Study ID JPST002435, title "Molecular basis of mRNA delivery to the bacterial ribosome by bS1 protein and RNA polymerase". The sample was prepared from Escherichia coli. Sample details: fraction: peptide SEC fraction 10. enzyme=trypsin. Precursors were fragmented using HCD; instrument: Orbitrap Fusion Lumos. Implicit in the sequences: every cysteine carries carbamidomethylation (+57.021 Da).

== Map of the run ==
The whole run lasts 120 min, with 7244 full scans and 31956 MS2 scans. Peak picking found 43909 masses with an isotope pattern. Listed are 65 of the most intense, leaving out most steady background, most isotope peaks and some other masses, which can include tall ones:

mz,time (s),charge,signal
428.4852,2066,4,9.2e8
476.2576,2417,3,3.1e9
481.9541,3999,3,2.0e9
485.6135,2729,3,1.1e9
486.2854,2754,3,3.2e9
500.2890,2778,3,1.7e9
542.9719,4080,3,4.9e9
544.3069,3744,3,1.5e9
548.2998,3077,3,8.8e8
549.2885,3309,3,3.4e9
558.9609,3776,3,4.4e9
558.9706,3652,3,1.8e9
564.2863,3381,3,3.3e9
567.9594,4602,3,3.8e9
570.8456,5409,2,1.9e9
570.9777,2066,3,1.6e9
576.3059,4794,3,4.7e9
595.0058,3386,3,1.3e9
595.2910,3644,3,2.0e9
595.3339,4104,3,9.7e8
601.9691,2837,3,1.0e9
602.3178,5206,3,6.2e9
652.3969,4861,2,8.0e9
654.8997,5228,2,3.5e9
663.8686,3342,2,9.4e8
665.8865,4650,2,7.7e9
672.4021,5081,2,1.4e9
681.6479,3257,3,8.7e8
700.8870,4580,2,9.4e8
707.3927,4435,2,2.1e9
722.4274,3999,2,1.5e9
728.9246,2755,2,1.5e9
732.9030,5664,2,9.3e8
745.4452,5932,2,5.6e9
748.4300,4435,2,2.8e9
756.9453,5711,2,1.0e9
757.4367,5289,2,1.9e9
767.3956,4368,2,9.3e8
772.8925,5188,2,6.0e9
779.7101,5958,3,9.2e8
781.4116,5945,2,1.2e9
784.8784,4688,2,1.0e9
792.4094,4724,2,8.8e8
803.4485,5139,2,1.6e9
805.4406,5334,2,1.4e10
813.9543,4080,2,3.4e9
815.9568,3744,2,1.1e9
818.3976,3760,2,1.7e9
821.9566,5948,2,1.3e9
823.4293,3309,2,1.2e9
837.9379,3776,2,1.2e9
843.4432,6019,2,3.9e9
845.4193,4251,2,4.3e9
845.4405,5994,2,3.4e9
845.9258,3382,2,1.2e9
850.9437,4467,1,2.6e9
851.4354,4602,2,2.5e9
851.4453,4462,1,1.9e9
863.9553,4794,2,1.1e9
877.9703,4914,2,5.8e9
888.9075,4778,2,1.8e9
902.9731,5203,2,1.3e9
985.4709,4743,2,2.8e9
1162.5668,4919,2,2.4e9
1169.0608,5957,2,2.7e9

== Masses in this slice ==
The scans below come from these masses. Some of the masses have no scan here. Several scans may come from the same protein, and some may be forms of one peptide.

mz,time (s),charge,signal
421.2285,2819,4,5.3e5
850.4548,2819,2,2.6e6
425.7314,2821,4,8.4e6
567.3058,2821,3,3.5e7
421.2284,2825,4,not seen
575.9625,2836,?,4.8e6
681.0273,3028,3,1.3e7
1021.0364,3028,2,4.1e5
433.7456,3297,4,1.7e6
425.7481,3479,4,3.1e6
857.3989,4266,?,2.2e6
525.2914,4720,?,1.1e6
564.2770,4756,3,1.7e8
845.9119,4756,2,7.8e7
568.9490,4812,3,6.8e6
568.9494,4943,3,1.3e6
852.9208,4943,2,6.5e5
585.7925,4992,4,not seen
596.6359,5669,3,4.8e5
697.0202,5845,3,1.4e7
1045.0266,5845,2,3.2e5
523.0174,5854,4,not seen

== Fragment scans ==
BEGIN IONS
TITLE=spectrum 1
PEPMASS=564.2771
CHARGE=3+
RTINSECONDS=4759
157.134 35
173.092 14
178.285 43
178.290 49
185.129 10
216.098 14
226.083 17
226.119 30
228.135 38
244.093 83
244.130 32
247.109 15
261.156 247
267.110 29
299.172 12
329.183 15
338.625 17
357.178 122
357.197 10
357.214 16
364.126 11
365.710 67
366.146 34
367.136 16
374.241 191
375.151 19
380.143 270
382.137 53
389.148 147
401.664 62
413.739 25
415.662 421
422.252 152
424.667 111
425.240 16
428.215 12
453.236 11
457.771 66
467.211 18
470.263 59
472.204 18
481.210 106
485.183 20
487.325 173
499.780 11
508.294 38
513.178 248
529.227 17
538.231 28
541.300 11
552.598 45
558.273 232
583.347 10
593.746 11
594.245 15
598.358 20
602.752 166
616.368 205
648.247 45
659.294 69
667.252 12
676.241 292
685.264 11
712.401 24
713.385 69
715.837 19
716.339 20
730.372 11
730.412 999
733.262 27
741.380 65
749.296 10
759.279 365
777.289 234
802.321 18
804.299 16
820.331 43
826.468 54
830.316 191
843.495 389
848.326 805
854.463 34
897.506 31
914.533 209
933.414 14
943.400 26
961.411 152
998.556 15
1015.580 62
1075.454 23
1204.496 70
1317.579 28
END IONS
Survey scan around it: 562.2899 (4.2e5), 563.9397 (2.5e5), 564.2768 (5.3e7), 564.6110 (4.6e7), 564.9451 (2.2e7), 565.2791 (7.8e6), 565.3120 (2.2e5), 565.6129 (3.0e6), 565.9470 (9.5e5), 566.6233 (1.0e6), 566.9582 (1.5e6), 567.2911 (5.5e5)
Peptide call: HEDMYTAINELINK
Assignment confidence: 0.99
Lower-ranked matches: none
Peak identities:
| m/z | ion |
|---|---|
| 157.134 | int(AI-CO) |
| 173.092 | int(TA) |
| 185.129 | int(AI) |
| 216.098 | int(NE-CO) |
| 226.083 | int(NE-H2O) |
| 228.135 | int(IN) |
| 244.093 | int(NE) |
| 244.130 | y2-NH3 |
| 261.156 | y2 |
| 267.110 | b2 |
| 299.172 | int(AIN) |
| 338.625 | b5^2 |
| 357.178 | int(INE) |
| 357.197 | y6-NH3^2 |
| 357.214 | y3-NH3 |
| 364.126 | b3-H2O |
| 365.710 | y6^2 |
| 374.241 | y3 |
| 380.143 | b6-H2O^2 |
| 382.137 | b3 |
| 389.148 | b6^2 |
| 413.739 | y7-NH3^2 |
| 415.662 | b7-H2O^2 |
| 422.252 | y7^2 |
| 424.667 | b7^2 |
| 428.215 | int(AINE) |
| 457.771 | y8^2 |
| 470.263 | int(INEL) |
| 472.204 | b8-H2O^2 |
| 481.210 | b8^2 |
| 485.183 | a4 |
| 487.325 | y4 |
| 499.780 | y9-NH3^2 |
| 508.294 | y9^2 |
| 513.178 | b4 |
| 529.227 | b9-H2O^2 |
| 538.231 | b9^2 |
| 558.273 | p-H2O^3 |
| 593.746 | b10-H2O^2 |
| 594.245 | b10-NH3^2 |
| 598.358 | y5-H2O |
| 602.752 | b10^2 |
| 616.368 | y5 |
| 648.247 | a5 |
| 659.294 | b11^2 |
| 676.241 | b5 |
| 712.401 | y6-H2O |
| 713.385 | y6-NH3 |
| 715.837 | b12^2 |
| 716.339 | b12^2 M+1 |
| 730.412 | y6 |
| 749.296 | a6 |
| 759.279 | b6-H2O |
| 777.289 | b6 |
| 820.331 | a7 |
| 826.468 | y7-NH3 |
| 830.316 | b7-H2O |
| 843.495 | y7 |
| 848.326 | b7 |
| 897.506 | y8-NH3 |
| 914.533 | y8 |
| 933.414 | a8 |
| 943.400 | b8-H2O |
| 961.411 | b8 |
| 998.556 | y9-NH3 |
| 1015.580 | y9 |
| 1075.454 | b9 |
| 1204.496 | b10 |
| 1317.579 | b11 |

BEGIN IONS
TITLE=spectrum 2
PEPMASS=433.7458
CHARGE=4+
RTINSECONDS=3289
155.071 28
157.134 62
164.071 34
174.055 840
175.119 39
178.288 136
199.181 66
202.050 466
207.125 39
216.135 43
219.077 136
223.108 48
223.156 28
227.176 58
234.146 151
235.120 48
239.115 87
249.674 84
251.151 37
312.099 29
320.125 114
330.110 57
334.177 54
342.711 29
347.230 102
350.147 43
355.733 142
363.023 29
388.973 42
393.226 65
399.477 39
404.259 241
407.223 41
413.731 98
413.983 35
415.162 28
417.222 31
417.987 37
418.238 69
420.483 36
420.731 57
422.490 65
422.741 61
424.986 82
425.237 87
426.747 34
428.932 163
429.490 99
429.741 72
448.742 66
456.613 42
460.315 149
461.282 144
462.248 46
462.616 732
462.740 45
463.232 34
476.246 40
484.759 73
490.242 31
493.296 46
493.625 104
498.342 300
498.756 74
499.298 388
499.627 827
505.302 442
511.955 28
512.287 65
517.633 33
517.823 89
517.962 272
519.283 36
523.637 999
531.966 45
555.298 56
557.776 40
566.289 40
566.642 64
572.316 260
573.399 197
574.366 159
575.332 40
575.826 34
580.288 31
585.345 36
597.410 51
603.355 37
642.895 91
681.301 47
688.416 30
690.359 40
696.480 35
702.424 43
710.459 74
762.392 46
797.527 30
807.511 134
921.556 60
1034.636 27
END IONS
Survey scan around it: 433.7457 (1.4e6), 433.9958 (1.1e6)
Peptide call: W[Dioxidation]QTHLINPHIILSK
Assignment confidence: 0.90
Lower-ranked matches: none
Peak identities:
| m/z | ion |
|---|---|
| 216.135 | y2-H2O |
| 234.146 | y2 |
| 330.110 | b2-NH3 |
| 347.230 | y3 |
| 355.733 | y6^2 |
| 404.259 | y7^2 |
| 428.932 | y11^3 |
| 429.490 | p-NH3^4 |
| 429.741 | p-NH3^4 M+1 |
| 460.315 | y4 |
| 461.282 | y8^2 |
| 462.248 | int(INPH) |
| 462.616 | y12^3 |
| 463.232 | b7^2 |
| 505.302 | y13^3 |
| 517.823 | y9^2 |
| 573.399 | y5 |
| 574.366 | y10^2 |
| 580.288 | b9^2 |
| 642.895 | y11^2 |
| 681.301 | b5-NH3 |
| 710.459 | y6 |
| 807.511 | y7 |
| 921.556 | y8 |
| 1034.636 | y9 |

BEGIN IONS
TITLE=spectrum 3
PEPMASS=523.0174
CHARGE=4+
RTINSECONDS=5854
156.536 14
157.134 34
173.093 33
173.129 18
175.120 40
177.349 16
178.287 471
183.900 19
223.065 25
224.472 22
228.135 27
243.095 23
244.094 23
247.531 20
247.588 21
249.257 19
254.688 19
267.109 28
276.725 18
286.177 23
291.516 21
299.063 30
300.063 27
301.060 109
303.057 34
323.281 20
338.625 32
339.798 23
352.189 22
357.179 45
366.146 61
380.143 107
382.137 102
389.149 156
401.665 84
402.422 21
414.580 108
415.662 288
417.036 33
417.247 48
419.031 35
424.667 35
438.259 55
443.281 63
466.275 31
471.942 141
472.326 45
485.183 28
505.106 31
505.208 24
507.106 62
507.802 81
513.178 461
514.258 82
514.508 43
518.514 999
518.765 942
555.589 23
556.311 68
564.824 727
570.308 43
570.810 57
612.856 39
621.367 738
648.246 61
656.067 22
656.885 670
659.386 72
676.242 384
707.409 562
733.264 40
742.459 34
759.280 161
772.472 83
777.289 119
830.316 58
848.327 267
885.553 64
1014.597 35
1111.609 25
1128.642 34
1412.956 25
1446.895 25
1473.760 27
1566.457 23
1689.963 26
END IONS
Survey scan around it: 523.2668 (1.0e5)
Relative to scan 1, this peptide measures about 398.23 Da heavier. Recurring here: that scan's b3, b4, b5, b5^2, b6, b6^2, b7 and b7^2. Moved by the same mass: that scan's y2 to 659.386 (y5 here), y3 to 772.472 (y6 here), y4 to 885.553 (y7 here), y5 to 1014.597 (y8 here), y6 to 1128.642 (y9 here).
Peptide call: HEDMYTAINELINKLER
Assignment confidence: 0.99
Lower-ranked matches: none
Peak identities:
| m/z | ion |
|---|---|
| 173.093 | int(TA) |
| 175.120 | y1 |
| 228.135 | int(IN) |
| 244.094 | int(NE) |
| 267.109 | b2 |
| 286.177 | int(TAI) |
| 338.625 | b5^2 |
| 357.179 | int(INE) |
| 380.143 | b6-H2O^2 |
| 382.137 | b3 |
| 389.149 | b6^2 |
| 414.580 | y10^3 |
| 415.662 | b7-H2O^2 |
| 417.247 | y3 |
| 424.667 | b7^2 |
| 438.259 | y11^3 |
| 443.281 | y7^2 |
| 471.942 | y12^3 |
| 485.183 | a4 |
| 507.802 | y8^2 |
| 513.178 | b4 |
| 518.514 | p-H2O^4 |
| 518.765 | p-NH3^4 |
| 556.311 | y9-NH3^2 |
| 564.824 | y9^2 |
| 612.856 | y10-NH3^2 |
| 621.367 | y10^2 |
| 648.246 | a5 |
| 656.885 | y11^2 |
| 659.386 | y5 |
| 676.242 | b5 |
| 707.409 | y12^2 |
| 759.280 | b6-H2O |
| 772.472 | y6 |
| 777.289 | b6 |
| 830.316 | b7-H2O |
| 848.327 | b7 |
| 885.553 | y7 |
| 1014.597 | y8 |
| 1111.609 | y9-NH3 |
| 1128.642 | y9 |

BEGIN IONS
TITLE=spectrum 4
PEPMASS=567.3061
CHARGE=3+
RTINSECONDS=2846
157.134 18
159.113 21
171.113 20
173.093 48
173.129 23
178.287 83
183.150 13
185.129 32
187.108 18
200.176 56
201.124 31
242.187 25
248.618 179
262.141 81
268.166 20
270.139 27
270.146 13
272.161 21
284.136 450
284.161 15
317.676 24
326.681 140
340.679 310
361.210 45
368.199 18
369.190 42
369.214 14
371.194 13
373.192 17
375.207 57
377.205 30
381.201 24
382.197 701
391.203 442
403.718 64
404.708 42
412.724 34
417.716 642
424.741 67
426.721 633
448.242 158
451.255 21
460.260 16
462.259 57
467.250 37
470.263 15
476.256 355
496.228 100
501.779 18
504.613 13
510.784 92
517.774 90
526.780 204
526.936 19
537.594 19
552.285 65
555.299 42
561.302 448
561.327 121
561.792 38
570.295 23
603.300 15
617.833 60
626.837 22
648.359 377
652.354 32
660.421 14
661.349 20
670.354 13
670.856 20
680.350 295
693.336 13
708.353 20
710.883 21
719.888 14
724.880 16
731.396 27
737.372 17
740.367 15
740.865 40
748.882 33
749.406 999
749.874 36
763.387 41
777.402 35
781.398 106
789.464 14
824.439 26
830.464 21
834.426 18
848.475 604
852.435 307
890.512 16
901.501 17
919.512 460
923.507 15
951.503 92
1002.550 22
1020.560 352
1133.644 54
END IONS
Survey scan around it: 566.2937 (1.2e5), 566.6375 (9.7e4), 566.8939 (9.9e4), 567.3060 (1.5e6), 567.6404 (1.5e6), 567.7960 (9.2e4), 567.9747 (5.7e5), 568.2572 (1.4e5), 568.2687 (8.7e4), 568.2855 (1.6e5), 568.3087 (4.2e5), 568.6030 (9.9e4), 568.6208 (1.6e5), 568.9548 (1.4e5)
Peptide call: RSHDALTAVTSLSVDK
Assignment confidence: 0.99
Lower-ranked matches: none
Peak identities:
| m/z | ion |
|---|---|
| 157.134 | int(AL-CO) |
| 159.113 | int(SV-CO) |
| 171.113 | int(AV) |
| 173.093 | int(TA) |
| 173.129 | int(VT-CO) |
| 185.129 | int(AL) |
| 187.108 | int(SV) |
| 201.124 | int(VT) |
| 248.618 | b4^2 |
| 262.141 | y2 |
| 272.161 | y5-H2O^2 |
| 284.136 | b5^2 |
| 340.679 | b6^2 |
| 361.210 | y3 |
| 375.207 | y7^2 |
| 381.201 | b3 |
| 382.197 | b7-H2O^2 |
| 391.203 | b7^2 |
| 417.716 | b8-H2O^2 |
| 424.741 | y8^2 |
| 426.721 | b8^2 |
| 448.242 | y4 |
| 451.255 | y9-H2O^2 |
| 460.260 | y9^2 |
| 467.250 | b9-H2O^2 |
| 476.256 | b9^2 |
| 496.228 | b4 |
| 501.779 | y10-H2O^2 |
| 510.784 | y10^2 |
| 517.774 | b10-H2O^2 |
| 526.780 | b10^2 |
| 561.302 | p-H2O^3 |
| 561.327 | y5 |
| 570.295 | b11^2 |
| 617.833 | b12-H2O^2 |
| 626.837 | b12^2 |
| 648.359 | y6 |
| 652.354 | a6 |
| 661.349 | b13-H2O^2 |
| 670.354 | b13^2 |
| 670.856 | b13^2 M+1 |
| 680.350 | b6 |
| 710.883 | b14-H2O^2 |
| 719.888 | b14^2 |
| 731.396 | y7-H2O |
| 749.406 | y7 |
| 763.387 | b7-H2O |
| 777.402 | b15^2 |
| 781.398 | b7 |
| 824.439 | a8 |
| 830.464 | y8-H2O |
| 834.426 | b8-H2O |
| 848.475 | y8 |
| 852.435 | b8 |
| 901.501 | y9-H2O |
| 919.512 | y9 |
| 923.507 | a9 |
| 951.503 | b9 |
| 1002.550 | y10-H2O |
| 1020.560 | y10 |
| 1133.644 | y11 |

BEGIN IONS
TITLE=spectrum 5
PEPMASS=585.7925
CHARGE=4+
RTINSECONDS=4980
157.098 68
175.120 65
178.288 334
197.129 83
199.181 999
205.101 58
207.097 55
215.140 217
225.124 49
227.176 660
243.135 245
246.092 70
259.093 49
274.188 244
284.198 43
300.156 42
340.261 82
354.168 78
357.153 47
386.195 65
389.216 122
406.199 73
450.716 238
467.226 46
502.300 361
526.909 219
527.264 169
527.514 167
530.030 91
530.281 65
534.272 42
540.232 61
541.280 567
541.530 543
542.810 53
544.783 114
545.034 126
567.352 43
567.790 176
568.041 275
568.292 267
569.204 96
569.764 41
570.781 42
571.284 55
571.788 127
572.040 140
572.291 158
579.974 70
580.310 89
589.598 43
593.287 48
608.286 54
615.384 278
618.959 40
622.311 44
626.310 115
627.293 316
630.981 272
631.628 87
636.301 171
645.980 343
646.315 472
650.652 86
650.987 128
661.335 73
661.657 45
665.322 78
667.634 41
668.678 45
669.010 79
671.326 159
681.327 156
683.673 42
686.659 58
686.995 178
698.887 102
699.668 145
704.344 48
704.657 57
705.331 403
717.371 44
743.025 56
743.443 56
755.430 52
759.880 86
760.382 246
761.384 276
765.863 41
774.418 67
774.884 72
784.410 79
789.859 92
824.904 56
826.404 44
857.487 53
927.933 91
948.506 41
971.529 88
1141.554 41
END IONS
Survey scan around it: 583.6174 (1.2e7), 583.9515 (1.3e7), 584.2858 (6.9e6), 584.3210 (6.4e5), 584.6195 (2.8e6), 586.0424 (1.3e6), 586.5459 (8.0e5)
Peptide call: no confident match
Some peaks fit a peptide that may have been co-isolated: EIEEGLINNQILDVR, charge 3, m/z 585.65; its peaks: y1 175.120, b2 243.135, y2 274.188, y3 389.216, y4 502.300, y5 615.384, b6 671.326, y6 743.443, b7 784.410, y7 857.487, y8 971.529

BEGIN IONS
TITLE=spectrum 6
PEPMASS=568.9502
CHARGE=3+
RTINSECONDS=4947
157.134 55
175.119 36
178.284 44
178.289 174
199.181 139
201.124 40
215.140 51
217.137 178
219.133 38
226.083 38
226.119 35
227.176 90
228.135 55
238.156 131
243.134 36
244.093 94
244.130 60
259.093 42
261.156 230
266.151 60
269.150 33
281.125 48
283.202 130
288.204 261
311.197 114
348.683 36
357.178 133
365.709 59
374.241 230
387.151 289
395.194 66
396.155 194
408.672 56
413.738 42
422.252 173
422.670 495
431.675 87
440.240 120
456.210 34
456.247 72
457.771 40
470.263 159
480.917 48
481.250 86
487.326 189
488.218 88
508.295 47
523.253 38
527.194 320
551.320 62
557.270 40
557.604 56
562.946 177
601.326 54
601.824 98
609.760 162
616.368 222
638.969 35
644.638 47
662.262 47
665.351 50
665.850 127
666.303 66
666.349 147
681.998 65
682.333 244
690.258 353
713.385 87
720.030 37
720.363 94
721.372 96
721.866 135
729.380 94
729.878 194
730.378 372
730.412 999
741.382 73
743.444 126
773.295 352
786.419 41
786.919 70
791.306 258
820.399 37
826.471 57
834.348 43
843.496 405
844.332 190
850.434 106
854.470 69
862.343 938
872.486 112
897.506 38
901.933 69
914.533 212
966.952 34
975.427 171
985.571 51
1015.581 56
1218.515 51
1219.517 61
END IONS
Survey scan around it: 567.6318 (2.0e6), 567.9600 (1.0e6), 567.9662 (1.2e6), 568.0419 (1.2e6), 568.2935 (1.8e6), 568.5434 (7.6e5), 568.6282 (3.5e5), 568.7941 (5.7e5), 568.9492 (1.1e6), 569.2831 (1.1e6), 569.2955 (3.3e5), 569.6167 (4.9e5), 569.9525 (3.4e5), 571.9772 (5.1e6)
Relative to scan 1, this peptide measures about 14.02 Da heavier. Recurring here: scan 1's y6, y6^2, y7, y7^2, y8, y8^2, y9 and y9^2. Shifted by that mass: scan 1's b2 to 281.125, b3 to 396.155, b4 to 527.194, b5 to 690.258, b6 to 791.306.
Peptide call: HE[Methyl]DMYTAINELINK
Assignment confidence: 0.85
Lower-ranked matches: another sequence or form, probability 0.15
Peak identities:
| m/z | ion |
|---|---|
| 199.181 | int(LI-CO) |
| 215.140 | int(EL-CO) |
| 226.083 | int(NE-H2O) |
| 227.176 | int(LI) |
| 228.135 | int(IN) |
| 243.134 | int(EL) |
| 244.093 | int(NE) |
| 244.130 | y2-NH3 |
| 259.093 | int(E[Methyl]D) |
| 261.156 | y2 |
| 281.125 | b2 |
| 357.178 | int(INE) |
| 365.709 | y6^2 |
| 374.241 | y3 |
| 387.151 | b6-H2O^2 |
| 396.155 | b3 |
| 413.738 | y7-NH3^2 |
| 422.252 | y7^2 |
| 422.670 | b7-H2O^2 |
| 431.675 | b7^2 |
| 457.771 | y8^2 |
| 470.263 | int(INEL) |
| 487.326 | y4 |
| 488.218 | b8^2 |
| 508.295 | y9^2 |
| 527.194 | b4 |
| 562.946 | p-H2O^3 |
| 609.760 | b10^2 |
| 616.368 | y5 |
| 662.262 | a5 |
| 666.303 | b11^2 |
| 690.258 | b5 |
| 713.385 | y6-NH3 |
| 730.412 | y6 |
| 773.295 | b6-H2O |
| 791.306 | b6 |
| 826.471 | y7-NH3 |
| 834.348 | a7 |
| 843.496 | y7 |
| 844.332 | b7-H2O |
| 862.343 | b7 |
| 897.506 | y8-NH3 |
| 914.533 | y8 |
| 975.427 | b8 |
| 1015.581 | y9 |
| 1218.515 | b10 |
| 1219.517 | b10 M+1 |

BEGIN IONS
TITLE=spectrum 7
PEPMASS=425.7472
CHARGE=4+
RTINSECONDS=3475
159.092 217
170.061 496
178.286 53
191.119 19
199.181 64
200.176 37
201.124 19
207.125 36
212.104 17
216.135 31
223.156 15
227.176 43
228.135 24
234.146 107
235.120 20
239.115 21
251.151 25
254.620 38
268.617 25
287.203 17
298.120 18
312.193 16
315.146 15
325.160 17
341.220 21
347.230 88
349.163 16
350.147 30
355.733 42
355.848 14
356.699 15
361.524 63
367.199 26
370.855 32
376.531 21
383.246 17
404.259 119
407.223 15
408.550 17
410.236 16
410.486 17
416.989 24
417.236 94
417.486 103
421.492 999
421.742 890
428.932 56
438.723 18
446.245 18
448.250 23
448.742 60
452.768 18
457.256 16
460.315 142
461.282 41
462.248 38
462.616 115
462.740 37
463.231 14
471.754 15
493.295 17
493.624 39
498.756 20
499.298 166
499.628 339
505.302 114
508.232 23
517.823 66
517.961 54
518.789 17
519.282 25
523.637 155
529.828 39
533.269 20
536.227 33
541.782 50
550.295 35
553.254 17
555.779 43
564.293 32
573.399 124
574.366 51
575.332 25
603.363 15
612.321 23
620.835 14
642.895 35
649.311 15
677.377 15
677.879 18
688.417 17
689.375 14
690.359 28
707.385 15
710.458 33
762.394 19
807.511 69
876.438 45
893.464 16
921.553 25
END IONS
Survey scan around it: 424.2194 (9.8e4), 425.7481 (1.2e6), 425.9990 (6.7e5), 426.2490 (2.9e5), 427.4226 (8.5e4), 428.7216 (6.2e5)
Against scan 2, the neutral mass is about 31.99 Da lighter. Shared peaks include that scan's y8, y8^2, y9^2, y10^2, y11^2, y11^3, y12^3 and y13^3. Moved by the same mass, divided by the ion's charge: scan 2's b9^2 to 564.293.
Peptide call: WQTHLINPHIILSK
Assignment confidence: 0.99
Lower-ranked matches: none
Peak identities:
| m/z | ion |
|---|---|
| 159.092 | imm W |
| 199.181 | int(LI-CO) |
| 201.124 | int(LS) |
| 207.125 | int(PH-CO) |
| 212.104 | int(NP) |
| 216.135 | y2-H2O |
| 223.156 | int(HL-CO) |
| 227.176 | int(LI) |
| 228.135 | int(IN) |
| 234.146 | y2 |
| 235.120 | int(PH) |
| 239.115 | int(TH) |
| 251.151 | int(HL) |
| 268.617 | b4-NH3^2 |
| 287.203 | y5^2 |
| 298.120 | b2-NH3 |
| 315.146 | b2 |
| 325.160 | b5-NH3^2 |
| 341.220 | int(LIN) |
| 347.230 | y3 |
| 349.163 | int(NPH) |
| 355.733 | y6^2 |
| 376.531 | b9^3 |
| 383.246 | y10^3 |
| 404.259 | y7^2 |
| 421.492 | p-NH3^4 |
| 421.742 | p-NH3^4 M+1 |
| 428.932 | y11^3 |
| 438.723 | b7-NH3^2 |
| 452.768 | y8-NH3^2 |
| 460.315 | y4 |
| 461.282 | y8^2 |
| 462.248 | int(INPH) |
| 462.616 | y12^3 |
| 505.302 | y13^3 |
| 517.823 | y9^2 |
| 536.227 | b4-NH3 |
| 553.254 | b4 |
| 555.779 | b9-NH3^2 |
| 564.293 | b9^2 |
| 573.399 | y5 |
| 574.366 | y10^2 |
| 612.321 | b10-NH3^2 |
| 620.835 | b10^2 |
| 642.895 | y11^2 |
| 649.311 | b5-NH3 |
| 677.377 | b11^2 |
| 677.879 | b11^2 M+1 |
| 710.458 | y6 |
| 762.394 | b6-NH3 |
| 807.511 | y7 |
| 876.438 | b7-NH3 |
| 893.464 | b7 |
| 921.553 | y8 |

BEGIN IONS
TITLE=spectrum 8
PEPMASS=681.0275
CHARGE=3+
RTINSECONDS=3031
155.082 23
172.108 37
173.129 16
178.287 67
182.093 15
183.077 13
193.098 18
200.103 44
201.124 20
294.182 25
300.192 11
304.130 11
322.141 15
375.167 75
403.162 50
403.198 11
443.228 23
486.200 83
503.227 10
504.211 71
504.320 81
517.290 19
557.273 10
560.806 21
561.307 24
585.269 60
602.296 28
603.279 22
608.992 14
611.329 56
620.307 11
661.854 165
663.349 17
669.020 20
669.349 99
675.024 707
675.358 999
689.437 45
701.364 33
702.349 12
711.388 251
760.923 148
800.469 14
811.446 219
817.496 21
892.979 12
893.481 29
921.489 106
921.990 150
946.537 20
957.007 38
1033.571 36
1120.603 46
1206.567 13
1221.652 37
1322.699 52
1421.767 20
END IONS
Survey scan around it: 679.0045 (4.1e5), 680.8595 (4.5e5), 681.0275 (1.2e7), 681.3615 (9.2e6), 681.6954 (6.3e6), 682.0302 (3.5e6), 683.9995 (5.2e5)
Peptide call: QAGYTVVTTSSEQGKPLFK
Assignment confidence: 0.99
Lower-ranked matches: none
Peak identities:
| m/z | ion |
|---|---|
| 172.108 | a2 |
| 173.129 | int(TV-CO) |
| 182.093 | b2-H2O |
| 183.077 | b2-NH3 |
| 200.103 | b2 |
| 201.124 | int(TV) |
| 294.182 | y2 |
| 300.192 | int(TVV) |
| 304.130 | int(GYT-H2O) |
| 322.141 | int(GYT) |
| 403.162 | b4-NH3 |
| 443.228 | int(EQGK) |
| 503.227 | b5-H2O |
| 504.211 | b5-NH3 |
| 504.320 | y4 |
| 517.290 | y9^2 |
| 560.806 | y10^2 |
| 561.307 | y10^2 M+1 |
| 602.296 | b6-H2O |
| 603.279 | b6-NH3 |
| 611.329 | y11^2 |
| 620.307 | b6 |
| 661.854 | y12^2 |
| 675.024 | p-H2O^3 |
| 675.358 | p-NH3^3 |
| 689.437 | y6 |
| 701.364 | b7-H2O |
| 702.349 | b7-NH3 |
| 711.388 | y13^2 |
| 760.923 | y14^2 |
| 800.469 | y7-NH3 |
| 811.446 | y15^2 |
| 817.496 | y7 |
| 892.979 | y16^2 |
| 921.489 | y17^2 |
| 921.990 | y17^2 M+1 |
| 946.537 | y8 |
| 957.007 | y18^2 |
| 1033.571 | y9 |
| 1120.603 | y10 |
| 1206.567 | b12-H2O |
| 1221.652 | y11 |
| 1322.699 | y12 |
| 1421.767 | y13 |

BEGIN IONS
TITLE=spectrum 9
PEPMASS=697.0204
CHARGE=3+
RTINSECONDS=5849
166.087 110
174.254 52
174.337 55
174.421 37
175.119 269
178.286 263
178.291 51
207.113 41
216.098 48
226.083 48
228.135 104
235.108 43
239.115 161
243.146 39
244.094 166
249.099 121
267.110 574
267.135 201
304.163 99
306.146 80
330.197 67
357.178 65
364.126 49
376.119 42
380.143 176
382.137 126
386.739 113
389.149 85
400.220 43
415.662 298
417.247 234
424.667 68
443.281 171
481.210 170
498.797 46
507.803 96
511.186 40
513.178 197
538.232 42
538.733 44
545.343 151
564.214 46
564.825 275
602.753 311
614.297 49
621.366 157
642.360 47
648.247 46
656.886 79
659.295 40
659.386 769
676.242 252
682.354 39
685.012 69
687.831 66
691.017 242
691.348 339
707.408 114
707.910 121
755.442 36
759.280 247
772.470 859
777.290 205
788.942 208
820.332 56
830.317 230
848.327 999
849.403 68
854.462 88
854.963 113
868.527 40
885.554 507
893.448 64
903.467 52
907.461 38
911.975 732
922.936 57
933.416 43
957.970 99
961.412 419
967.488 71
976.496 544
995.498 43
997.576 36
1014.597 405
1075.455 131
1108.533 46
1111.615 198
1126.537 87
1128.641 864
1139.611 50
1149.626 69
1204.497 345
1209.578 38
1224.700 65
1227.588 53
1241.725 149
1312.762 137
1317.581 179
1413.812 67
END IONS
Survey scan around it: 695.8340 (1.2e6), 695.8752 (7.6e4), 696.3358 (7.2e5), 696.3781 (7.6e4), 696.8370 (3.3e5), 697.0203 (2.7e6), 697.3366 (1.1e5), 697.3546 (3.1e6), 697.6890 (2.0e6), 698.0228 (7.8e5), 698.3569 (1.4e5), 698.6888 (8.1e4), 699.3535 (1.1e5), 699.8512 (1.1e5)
The same neutral mass as scan 3, at another charge and at about the same time. The peaks in common include scan 3's y7^2, y8, y8^2, y9, y9^2, y10^2, y11^2 and y12^2.
Peptide call: HEDMYTAINELINKLER
Assignment confidence: 0.99
Lower-ranked matches: none
Peak identities:
| m/z | ion |
|---|---|
| 175.119 | y1 |
| 216.098 | int(NE-CO) |
| 226.083 | int(NE-H2O) |
| 228.135 | int(IN) |
| 239.115 | a2 |
| 243.146 | int(NK) |
| 244.094 | int(NE) |
| 249.099 | b2-H2O |
| 267.110 | b2 |
| 304.163 | y2 |
| 330.197 | y5^2 |
| 357.178 | int(INE) |
| 364.126 | b3-H2O |
| 376.119 | int(EDM) |
| 380.143 | b6-H2O^2 |
| 382.137 | b3 |
| 386.739 | y6^2 |
| 389.149 | b6^2 |
| 400.220 | y3-NH3 |
| 415.662 | b7-H2O^2 |
| 417.247 | y3 |
| 424.667 | b7^2 |
| 443.281 | y7^2 |
| 481.210 | b8^2 |
| 498.797 | y8-H2O^2 |
| 507.803 | y8^2 |
| 511.186 | int(DMYT) |
| 513.178 | b4 |
| 538.232 | b9^2 |
| 538.733 | b9^2 M+1 |
| 545.343 | y4 |
| 564.825 | y9^2 |
| 602.753 | b10^2 |
| 621.366 | y10^2 |
| 642.360 | y5-NH3 |
| 648.247 | a5 |
| 656.886 | y11^2 |
| 659.295 | b11^2 |
| 659.386 | y5 |
| 676.242 | b5 |
| 691.017 | p-H2O^3 |
| 691.348 | p-NH3^3 |
| 707.408 | y12^2 |
| 707.910 | y12^2 M+1 |
| 755.442 | y6-NH3 |
| 759.280 | b6-H2O |
| 772.470 | y6 |
| 777.290 | b6 |
| 788.942 | y13^2 |
| 820.332 | a7 |
| 830.317 | b7-H2O |
| 848.327 | b7 |
| 854.462 | y14^2 |
| 854.963 | y14^2 M+1 |
| 868.527 | y7-NH3 |
| 885.554 | y7 |
| 893.448 | b15^2 |
| 903.467 | y15-NH3^2 |
| 911.975 | y15^2 |
| 933.416 | a8 |
| 957.970 | b16^2 |
| 961.412 | b8 |
| 967.488 | y16-H2O^2 |
| 976.496 | y16^2 |
| 997.576 | y8-NH3 |
| 1014.597 | y8 |
| 1075.455 | b9 |
| 1111.615 | y9-NH3 |
| 1128.641 | y9 |
| 1204.497 | b10 |
| 1224.700 | y10-NH3 |
| 1241.725 | y10 |
| 1312.762 | y11 |
| 1317.581 | b11 |
| 1413.812 | y12 |

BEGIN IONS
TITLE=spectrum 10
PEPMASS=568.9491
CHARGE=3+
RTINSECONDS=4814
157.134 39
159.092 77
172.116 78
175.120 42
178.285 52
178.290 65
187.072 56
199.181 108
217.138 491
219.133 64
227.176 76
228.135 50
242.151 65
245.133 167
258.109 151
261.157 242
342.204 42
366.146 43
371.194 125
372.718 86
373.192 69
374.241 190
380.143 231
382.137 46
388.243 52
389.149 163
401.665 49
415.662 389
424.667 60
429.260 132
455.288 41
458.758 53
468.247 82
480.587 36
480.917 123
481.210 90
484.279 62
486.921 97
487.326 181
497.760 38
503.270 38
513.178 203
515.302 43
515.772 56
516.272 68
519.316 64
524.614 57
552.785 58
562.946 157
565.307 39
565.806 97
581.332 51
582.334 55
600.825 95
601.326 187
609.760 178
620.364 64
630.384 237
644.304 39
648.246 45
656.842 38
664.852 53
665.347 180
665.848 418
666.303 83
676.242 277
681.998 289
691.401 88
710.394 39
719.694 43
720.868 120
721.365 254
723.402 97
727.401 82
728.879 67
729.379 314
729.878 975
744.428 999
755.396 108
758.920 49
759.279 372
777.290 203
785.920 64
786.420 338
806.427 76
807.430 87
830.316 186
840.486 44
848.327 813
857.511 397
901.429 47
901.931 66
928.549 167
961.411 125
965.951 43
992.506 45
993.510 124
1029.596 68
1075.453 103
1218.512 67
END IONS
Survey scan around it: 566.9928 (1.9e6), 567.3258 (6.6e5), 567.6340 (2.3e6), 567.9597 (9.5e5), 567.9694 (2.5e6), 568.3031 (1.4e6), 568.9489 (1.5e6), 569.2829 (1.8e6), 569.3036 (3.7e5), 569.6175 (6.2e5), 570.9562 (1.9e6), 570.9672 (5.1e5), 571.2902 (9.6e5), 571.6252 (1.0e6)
Same precursor as scan 6, but 2 min earlier. A modification may sit on another residue here, which would move the fragments between the two sites. Shared peaks include that scan's b10, b10^2, b11^2, y2, y3 and y4.
Peptide call: HEDMYTAINE[Methyl]LINK
Assignment confidence: 0.90
Lower-ranked matches: none
Peak identities:
| m/z | ion |
|---|---|
| 199.181 | int(LI-CO) |
| 227.176 | int(LI) |
| 228.135 | int(IN) |
| 258.109 | int(NE[Methyl]) |
| 261.157 | y2 |
| 371.194 | int(INE[Methyl]) |
| 372.718 | y6^2 |
| 374.241 | y3 |
| 380.143 | b6-H2O^2 |
| 382.137 | b3 |
| 389.149 | b6^2 |
| 415.662 | b7-H2O^2 |
| 424.667 | b7^2 |
| 429.260 | y7^2 |
| 481.210 | b8^2 |
| 484.279 | int(INE[Methyl]L) |
| 487.326 | y4 |
| 513.178 | b4 |
| 515.302 | y9^2 |
| 562.946 | p-H2O^3 |
| 609.760 | b10^2 |
| 630.384 | y5 |
| 648.246 | a5 |
| 666.303 | b11^2 |
| 676.242 | b5 |
| 727.401 | y6-NH3 |
| 744.428 | y6 |
| 759.279 | b6-H2O |
| 777.290 | b6 |
| 830.316 | b7-H2O |
| 840.486 | y7-NH3 |
| 848.327 | b7 |
| 857.511 | y7 |
| 928.549 | y8 |
| 961.411 | b8 |
| 1029.596 | y9 |
| 1075.453 | b9 |
| 1218.512 | b10 |

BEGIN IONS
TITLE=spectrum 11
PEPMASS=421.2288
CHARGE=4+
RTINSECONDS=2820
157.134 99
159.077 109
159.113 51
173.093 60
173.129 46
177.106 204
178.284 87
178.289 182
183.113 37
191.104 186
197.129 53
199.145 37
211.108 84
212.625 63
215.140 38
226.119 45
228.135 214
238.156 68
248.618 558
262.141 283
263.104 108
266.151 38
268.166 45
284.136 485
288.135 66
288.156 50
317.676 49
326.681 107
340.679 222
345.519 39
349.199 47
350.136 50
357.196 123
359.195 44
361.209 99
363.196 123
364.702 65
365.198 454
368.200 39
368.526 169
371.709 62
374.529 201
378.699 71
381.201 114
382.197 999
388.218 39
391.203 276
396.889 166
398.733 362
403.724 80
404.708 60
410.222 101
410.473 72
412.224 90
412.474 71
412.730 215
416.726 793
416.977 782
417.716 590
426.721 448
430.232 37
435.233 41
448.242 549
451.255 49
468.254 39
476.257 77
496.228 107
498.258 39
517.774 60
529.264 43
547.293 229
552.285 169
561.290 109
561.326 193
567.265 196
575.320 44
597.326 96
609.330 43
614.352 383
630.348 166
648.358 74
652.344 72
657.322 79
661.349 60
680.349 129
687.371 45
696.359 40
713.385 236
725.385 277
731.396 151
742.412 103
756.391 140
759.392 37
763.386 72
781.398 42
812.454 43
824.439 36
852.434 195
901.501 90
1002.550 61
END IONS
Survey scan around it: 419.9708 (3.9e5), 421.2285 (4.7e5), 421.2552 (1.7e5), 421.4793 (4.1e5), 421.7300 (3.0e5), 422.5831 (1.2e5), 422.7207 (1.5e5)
Against scan 4, the neutral mass is about 18.01 Da lighter. The peaks in common include scan 4's b8, b8^2, b9^2, y2, y3, y4, y5 and y6. Shifted by that mass, divided by the ion's charge: scan 4's b10^2 to 517.774, b11^2 to 561.290, b13^2 to 661.349, y7 to 731.396, y9 to 901.501.
Peptide call: RSHDALTAVT[Dehydrated]SLSVDK
Assignment confidence: 0.85
Lower-ranked matches: another sequence or form, probability 0.15
Peak identities:
| m/z | ion |
|---|---|
| 173.093 | int(TA) |
| 183.113 | int(VT[Dehydrated]) |
| 191.104 | b3^2 |
| 197.129 | int(LT-H2O) |
| 215.140 | int(LT) |
| 248.618 | b4^2 |
| 262.141 | y2 |
| 284.136 | b5^2 |
| 288.156 | int(SLS) |
| 340.679 | b6^2 |
| 345.519 | b10^3 |
| 357.196 | y7-H2O^2 |
| 361.209 | y3 |
| 374.529 | b11^3 |
| 381.201 | b3 |
| 382.197 | b7-H2O^2 |
| 391.203 | b7^2 |
| 412.224 | b12^3 |
| 416.726 | p-H2O^4 |
| 416.977 | p-H2O^4 M+1 |
| 417.716 | b8-H2O^2 |
| 426.721 | b8^2 |
| 430.232 | y4-H2O |
| 448.242 | y4 |
| 451.255 | y9^2 |
| 476.257 | b9^2 |
| 496.228 | b4 |
| 517.774 | b10^2 |
| 552.285 | b11-H2O^2 |
| 561.290 | b11^2 |
| 561.326 | y5 |
| 567.265 | b5 |
| 630.348 | y6-H2O |
| 648.358 | y6 |
| 652.344 | b13-H2O^2 |
| 661.349 | b13^2 |
| 680.349 | b6 |
| 713.385 | y7-H2O |
| 731.396 | y7 |
| 759.392 | b15-H2O^2 |
| 781.398 | b7 |
| 812.454 | y8-H2O |
| 824.439 | a8 |
| 852.434 | b8 |
| 901.501 | y9 |
| 1002.550 | y10 |

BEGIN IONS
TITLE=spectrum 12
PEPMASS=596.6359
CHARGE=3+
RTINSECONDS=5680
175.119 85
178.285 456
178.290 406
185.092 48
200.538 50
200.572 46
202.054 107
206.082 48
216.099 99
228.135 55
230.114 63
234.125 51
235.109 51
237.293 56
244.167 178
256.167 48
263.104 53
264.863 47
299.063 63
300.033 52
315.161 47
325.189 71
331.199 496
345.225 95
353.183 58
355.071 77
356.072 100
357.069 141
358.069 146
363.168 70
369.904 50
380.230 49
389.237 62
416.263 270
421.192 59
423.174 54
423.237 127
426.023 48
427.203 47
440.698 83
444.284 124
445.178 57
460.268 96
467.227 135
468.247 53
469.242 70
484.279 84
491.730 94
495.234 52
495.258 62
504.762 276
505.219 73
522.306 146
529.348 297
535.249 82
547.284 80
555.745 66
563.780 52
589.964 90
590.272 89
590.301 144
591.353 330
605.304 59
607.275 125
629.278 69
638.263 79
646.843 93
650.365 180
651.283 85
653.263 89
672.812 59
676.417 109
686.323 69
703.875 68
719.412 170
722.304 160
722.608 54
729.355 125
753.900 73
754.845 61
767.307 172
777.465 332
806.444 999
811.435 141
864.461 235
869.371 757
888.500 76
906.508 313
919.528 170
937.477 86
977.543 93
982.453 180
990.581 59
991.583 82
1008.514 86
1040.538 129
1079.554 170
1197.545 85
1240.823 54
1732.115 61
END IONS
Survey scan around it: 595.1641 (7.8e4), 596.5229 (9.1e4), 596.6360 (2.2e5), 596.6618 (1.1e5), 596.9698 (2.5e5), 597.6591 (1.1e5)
Peptide call: DFKDESFISQFLSPK
Assignment confidence: 0.99
Lower-ranked matches: none
Peak identities:
| m/z | ion |
|---|---|
| 235.109 | a2 |
| 244.167 | y2 |
| 263.104 | b2 |
| 331.199 | y3 |
| 363.168 | int(SQF) |
| 444.284 | y4 |
| 460.268 | y8^2 |
| 491.730 | b8^2 |
| 535.249 | b9^2 |
| 590.272 | b10-H2O^2 |
| 591.353 | y5 |
| 672.812 | b11^2 |
| 719.412 | y6 |
| 722.304 | b6 |
| 729.355 | b12^2 |
| 806.444 | y7 |
| 869.371 | b7 |
| 919.528 | y8 |
| 982.453 | b8 |
| 1197.545 | b10 |

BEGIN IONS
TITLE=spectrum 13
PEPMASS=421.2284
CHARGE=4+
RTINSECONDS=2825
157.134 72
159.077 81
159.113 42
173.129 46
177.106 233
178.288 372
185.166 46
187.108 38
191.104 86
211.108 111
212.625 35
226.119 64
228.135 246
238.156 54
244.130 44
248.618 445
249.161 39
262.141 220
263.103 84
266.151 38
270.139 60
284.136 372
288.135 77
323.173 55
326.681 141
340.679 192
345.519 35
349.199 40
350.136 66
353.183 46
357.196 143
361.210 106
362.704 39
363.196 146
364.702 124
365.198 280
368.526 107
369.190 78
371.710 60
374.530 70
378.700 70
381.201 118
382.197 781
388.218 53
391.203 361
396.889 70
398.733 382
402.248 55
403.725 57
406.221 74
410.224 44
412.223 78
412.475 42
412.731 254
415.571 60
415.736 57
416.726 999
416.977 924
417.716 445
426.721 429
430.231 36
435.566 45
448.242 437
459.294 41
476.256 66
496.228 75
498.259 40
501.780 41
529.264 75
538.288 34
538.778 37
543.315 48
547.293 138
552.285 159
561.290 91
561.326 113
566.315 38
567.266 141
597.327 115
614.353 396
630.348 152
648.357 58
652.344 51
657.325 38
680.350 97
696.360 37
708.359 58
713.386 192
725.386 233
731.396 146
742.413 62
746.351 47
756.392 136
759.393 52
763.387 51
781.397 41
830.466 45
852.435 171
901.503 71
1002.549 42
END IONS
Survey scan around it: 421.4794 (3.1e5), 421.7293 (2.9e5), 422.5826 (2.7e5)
Peptide call: no reliable match

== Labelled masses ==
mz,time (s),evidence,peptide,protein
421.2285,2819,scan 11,RSHDALTAVT[Dehydrated]SLSVDK,rpmF
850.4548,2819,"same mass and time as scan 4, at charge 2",RSHDALTAVTSLSVDK,rpmF
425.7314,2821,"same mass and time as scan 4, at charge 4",RSHDALTAVTSLSVDK,rpmF
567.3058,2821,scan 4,RSHDALTAVTSLSVDK,rpmF
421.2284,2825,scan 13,unknown,-
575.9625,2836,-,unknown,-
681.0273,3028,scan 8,QAGYTVVTTSSEQGKPLFK,yfiF
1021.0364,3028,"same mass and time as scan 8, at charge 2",QAGYTVVTTSSEQGKPLFK,yfiF
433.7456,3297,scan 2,W[Dioxidation]QTHLINPHIILSK,yfiA
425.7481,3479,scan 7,WQTHLINPHIILSK,yfiA
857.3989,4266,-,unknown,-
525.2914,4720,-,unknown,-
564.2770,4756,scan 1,HEDMYTAINELINK,yfiA
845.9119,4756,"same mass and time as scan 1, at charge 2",HEDMYTAINELINK,yfiA
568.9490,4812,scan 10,HEDMYTAINE[Methyl]LINK,yfiA
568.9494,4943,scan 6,HE[Methyl]DMYTAINELINK,yfiA
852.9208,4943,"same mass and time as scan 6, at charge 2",HE[Methyl]DMYTAINELINK,yfiA
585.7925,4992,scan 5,unknown,-
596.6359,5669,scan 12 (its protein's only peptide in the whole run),DFKDESFISQFLSPK,ycgB (rests on one peptide)
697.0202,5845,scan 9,HEDMYTAINELINKLER,yfiA
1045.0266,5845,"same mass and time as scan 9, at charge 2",HEDMYTAINELINKLER,yfiA
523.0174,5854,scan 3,HEDMYTAINELINKLER,yfiA

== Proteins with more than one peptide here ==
- Scans 1, 2, 3, 6, 7, 9 and 10: 3 peptides of Ribosome-associated factor Y (yfiA, P0AD51). These scans cover residues 30-43 and 67-83 of its 113 residues.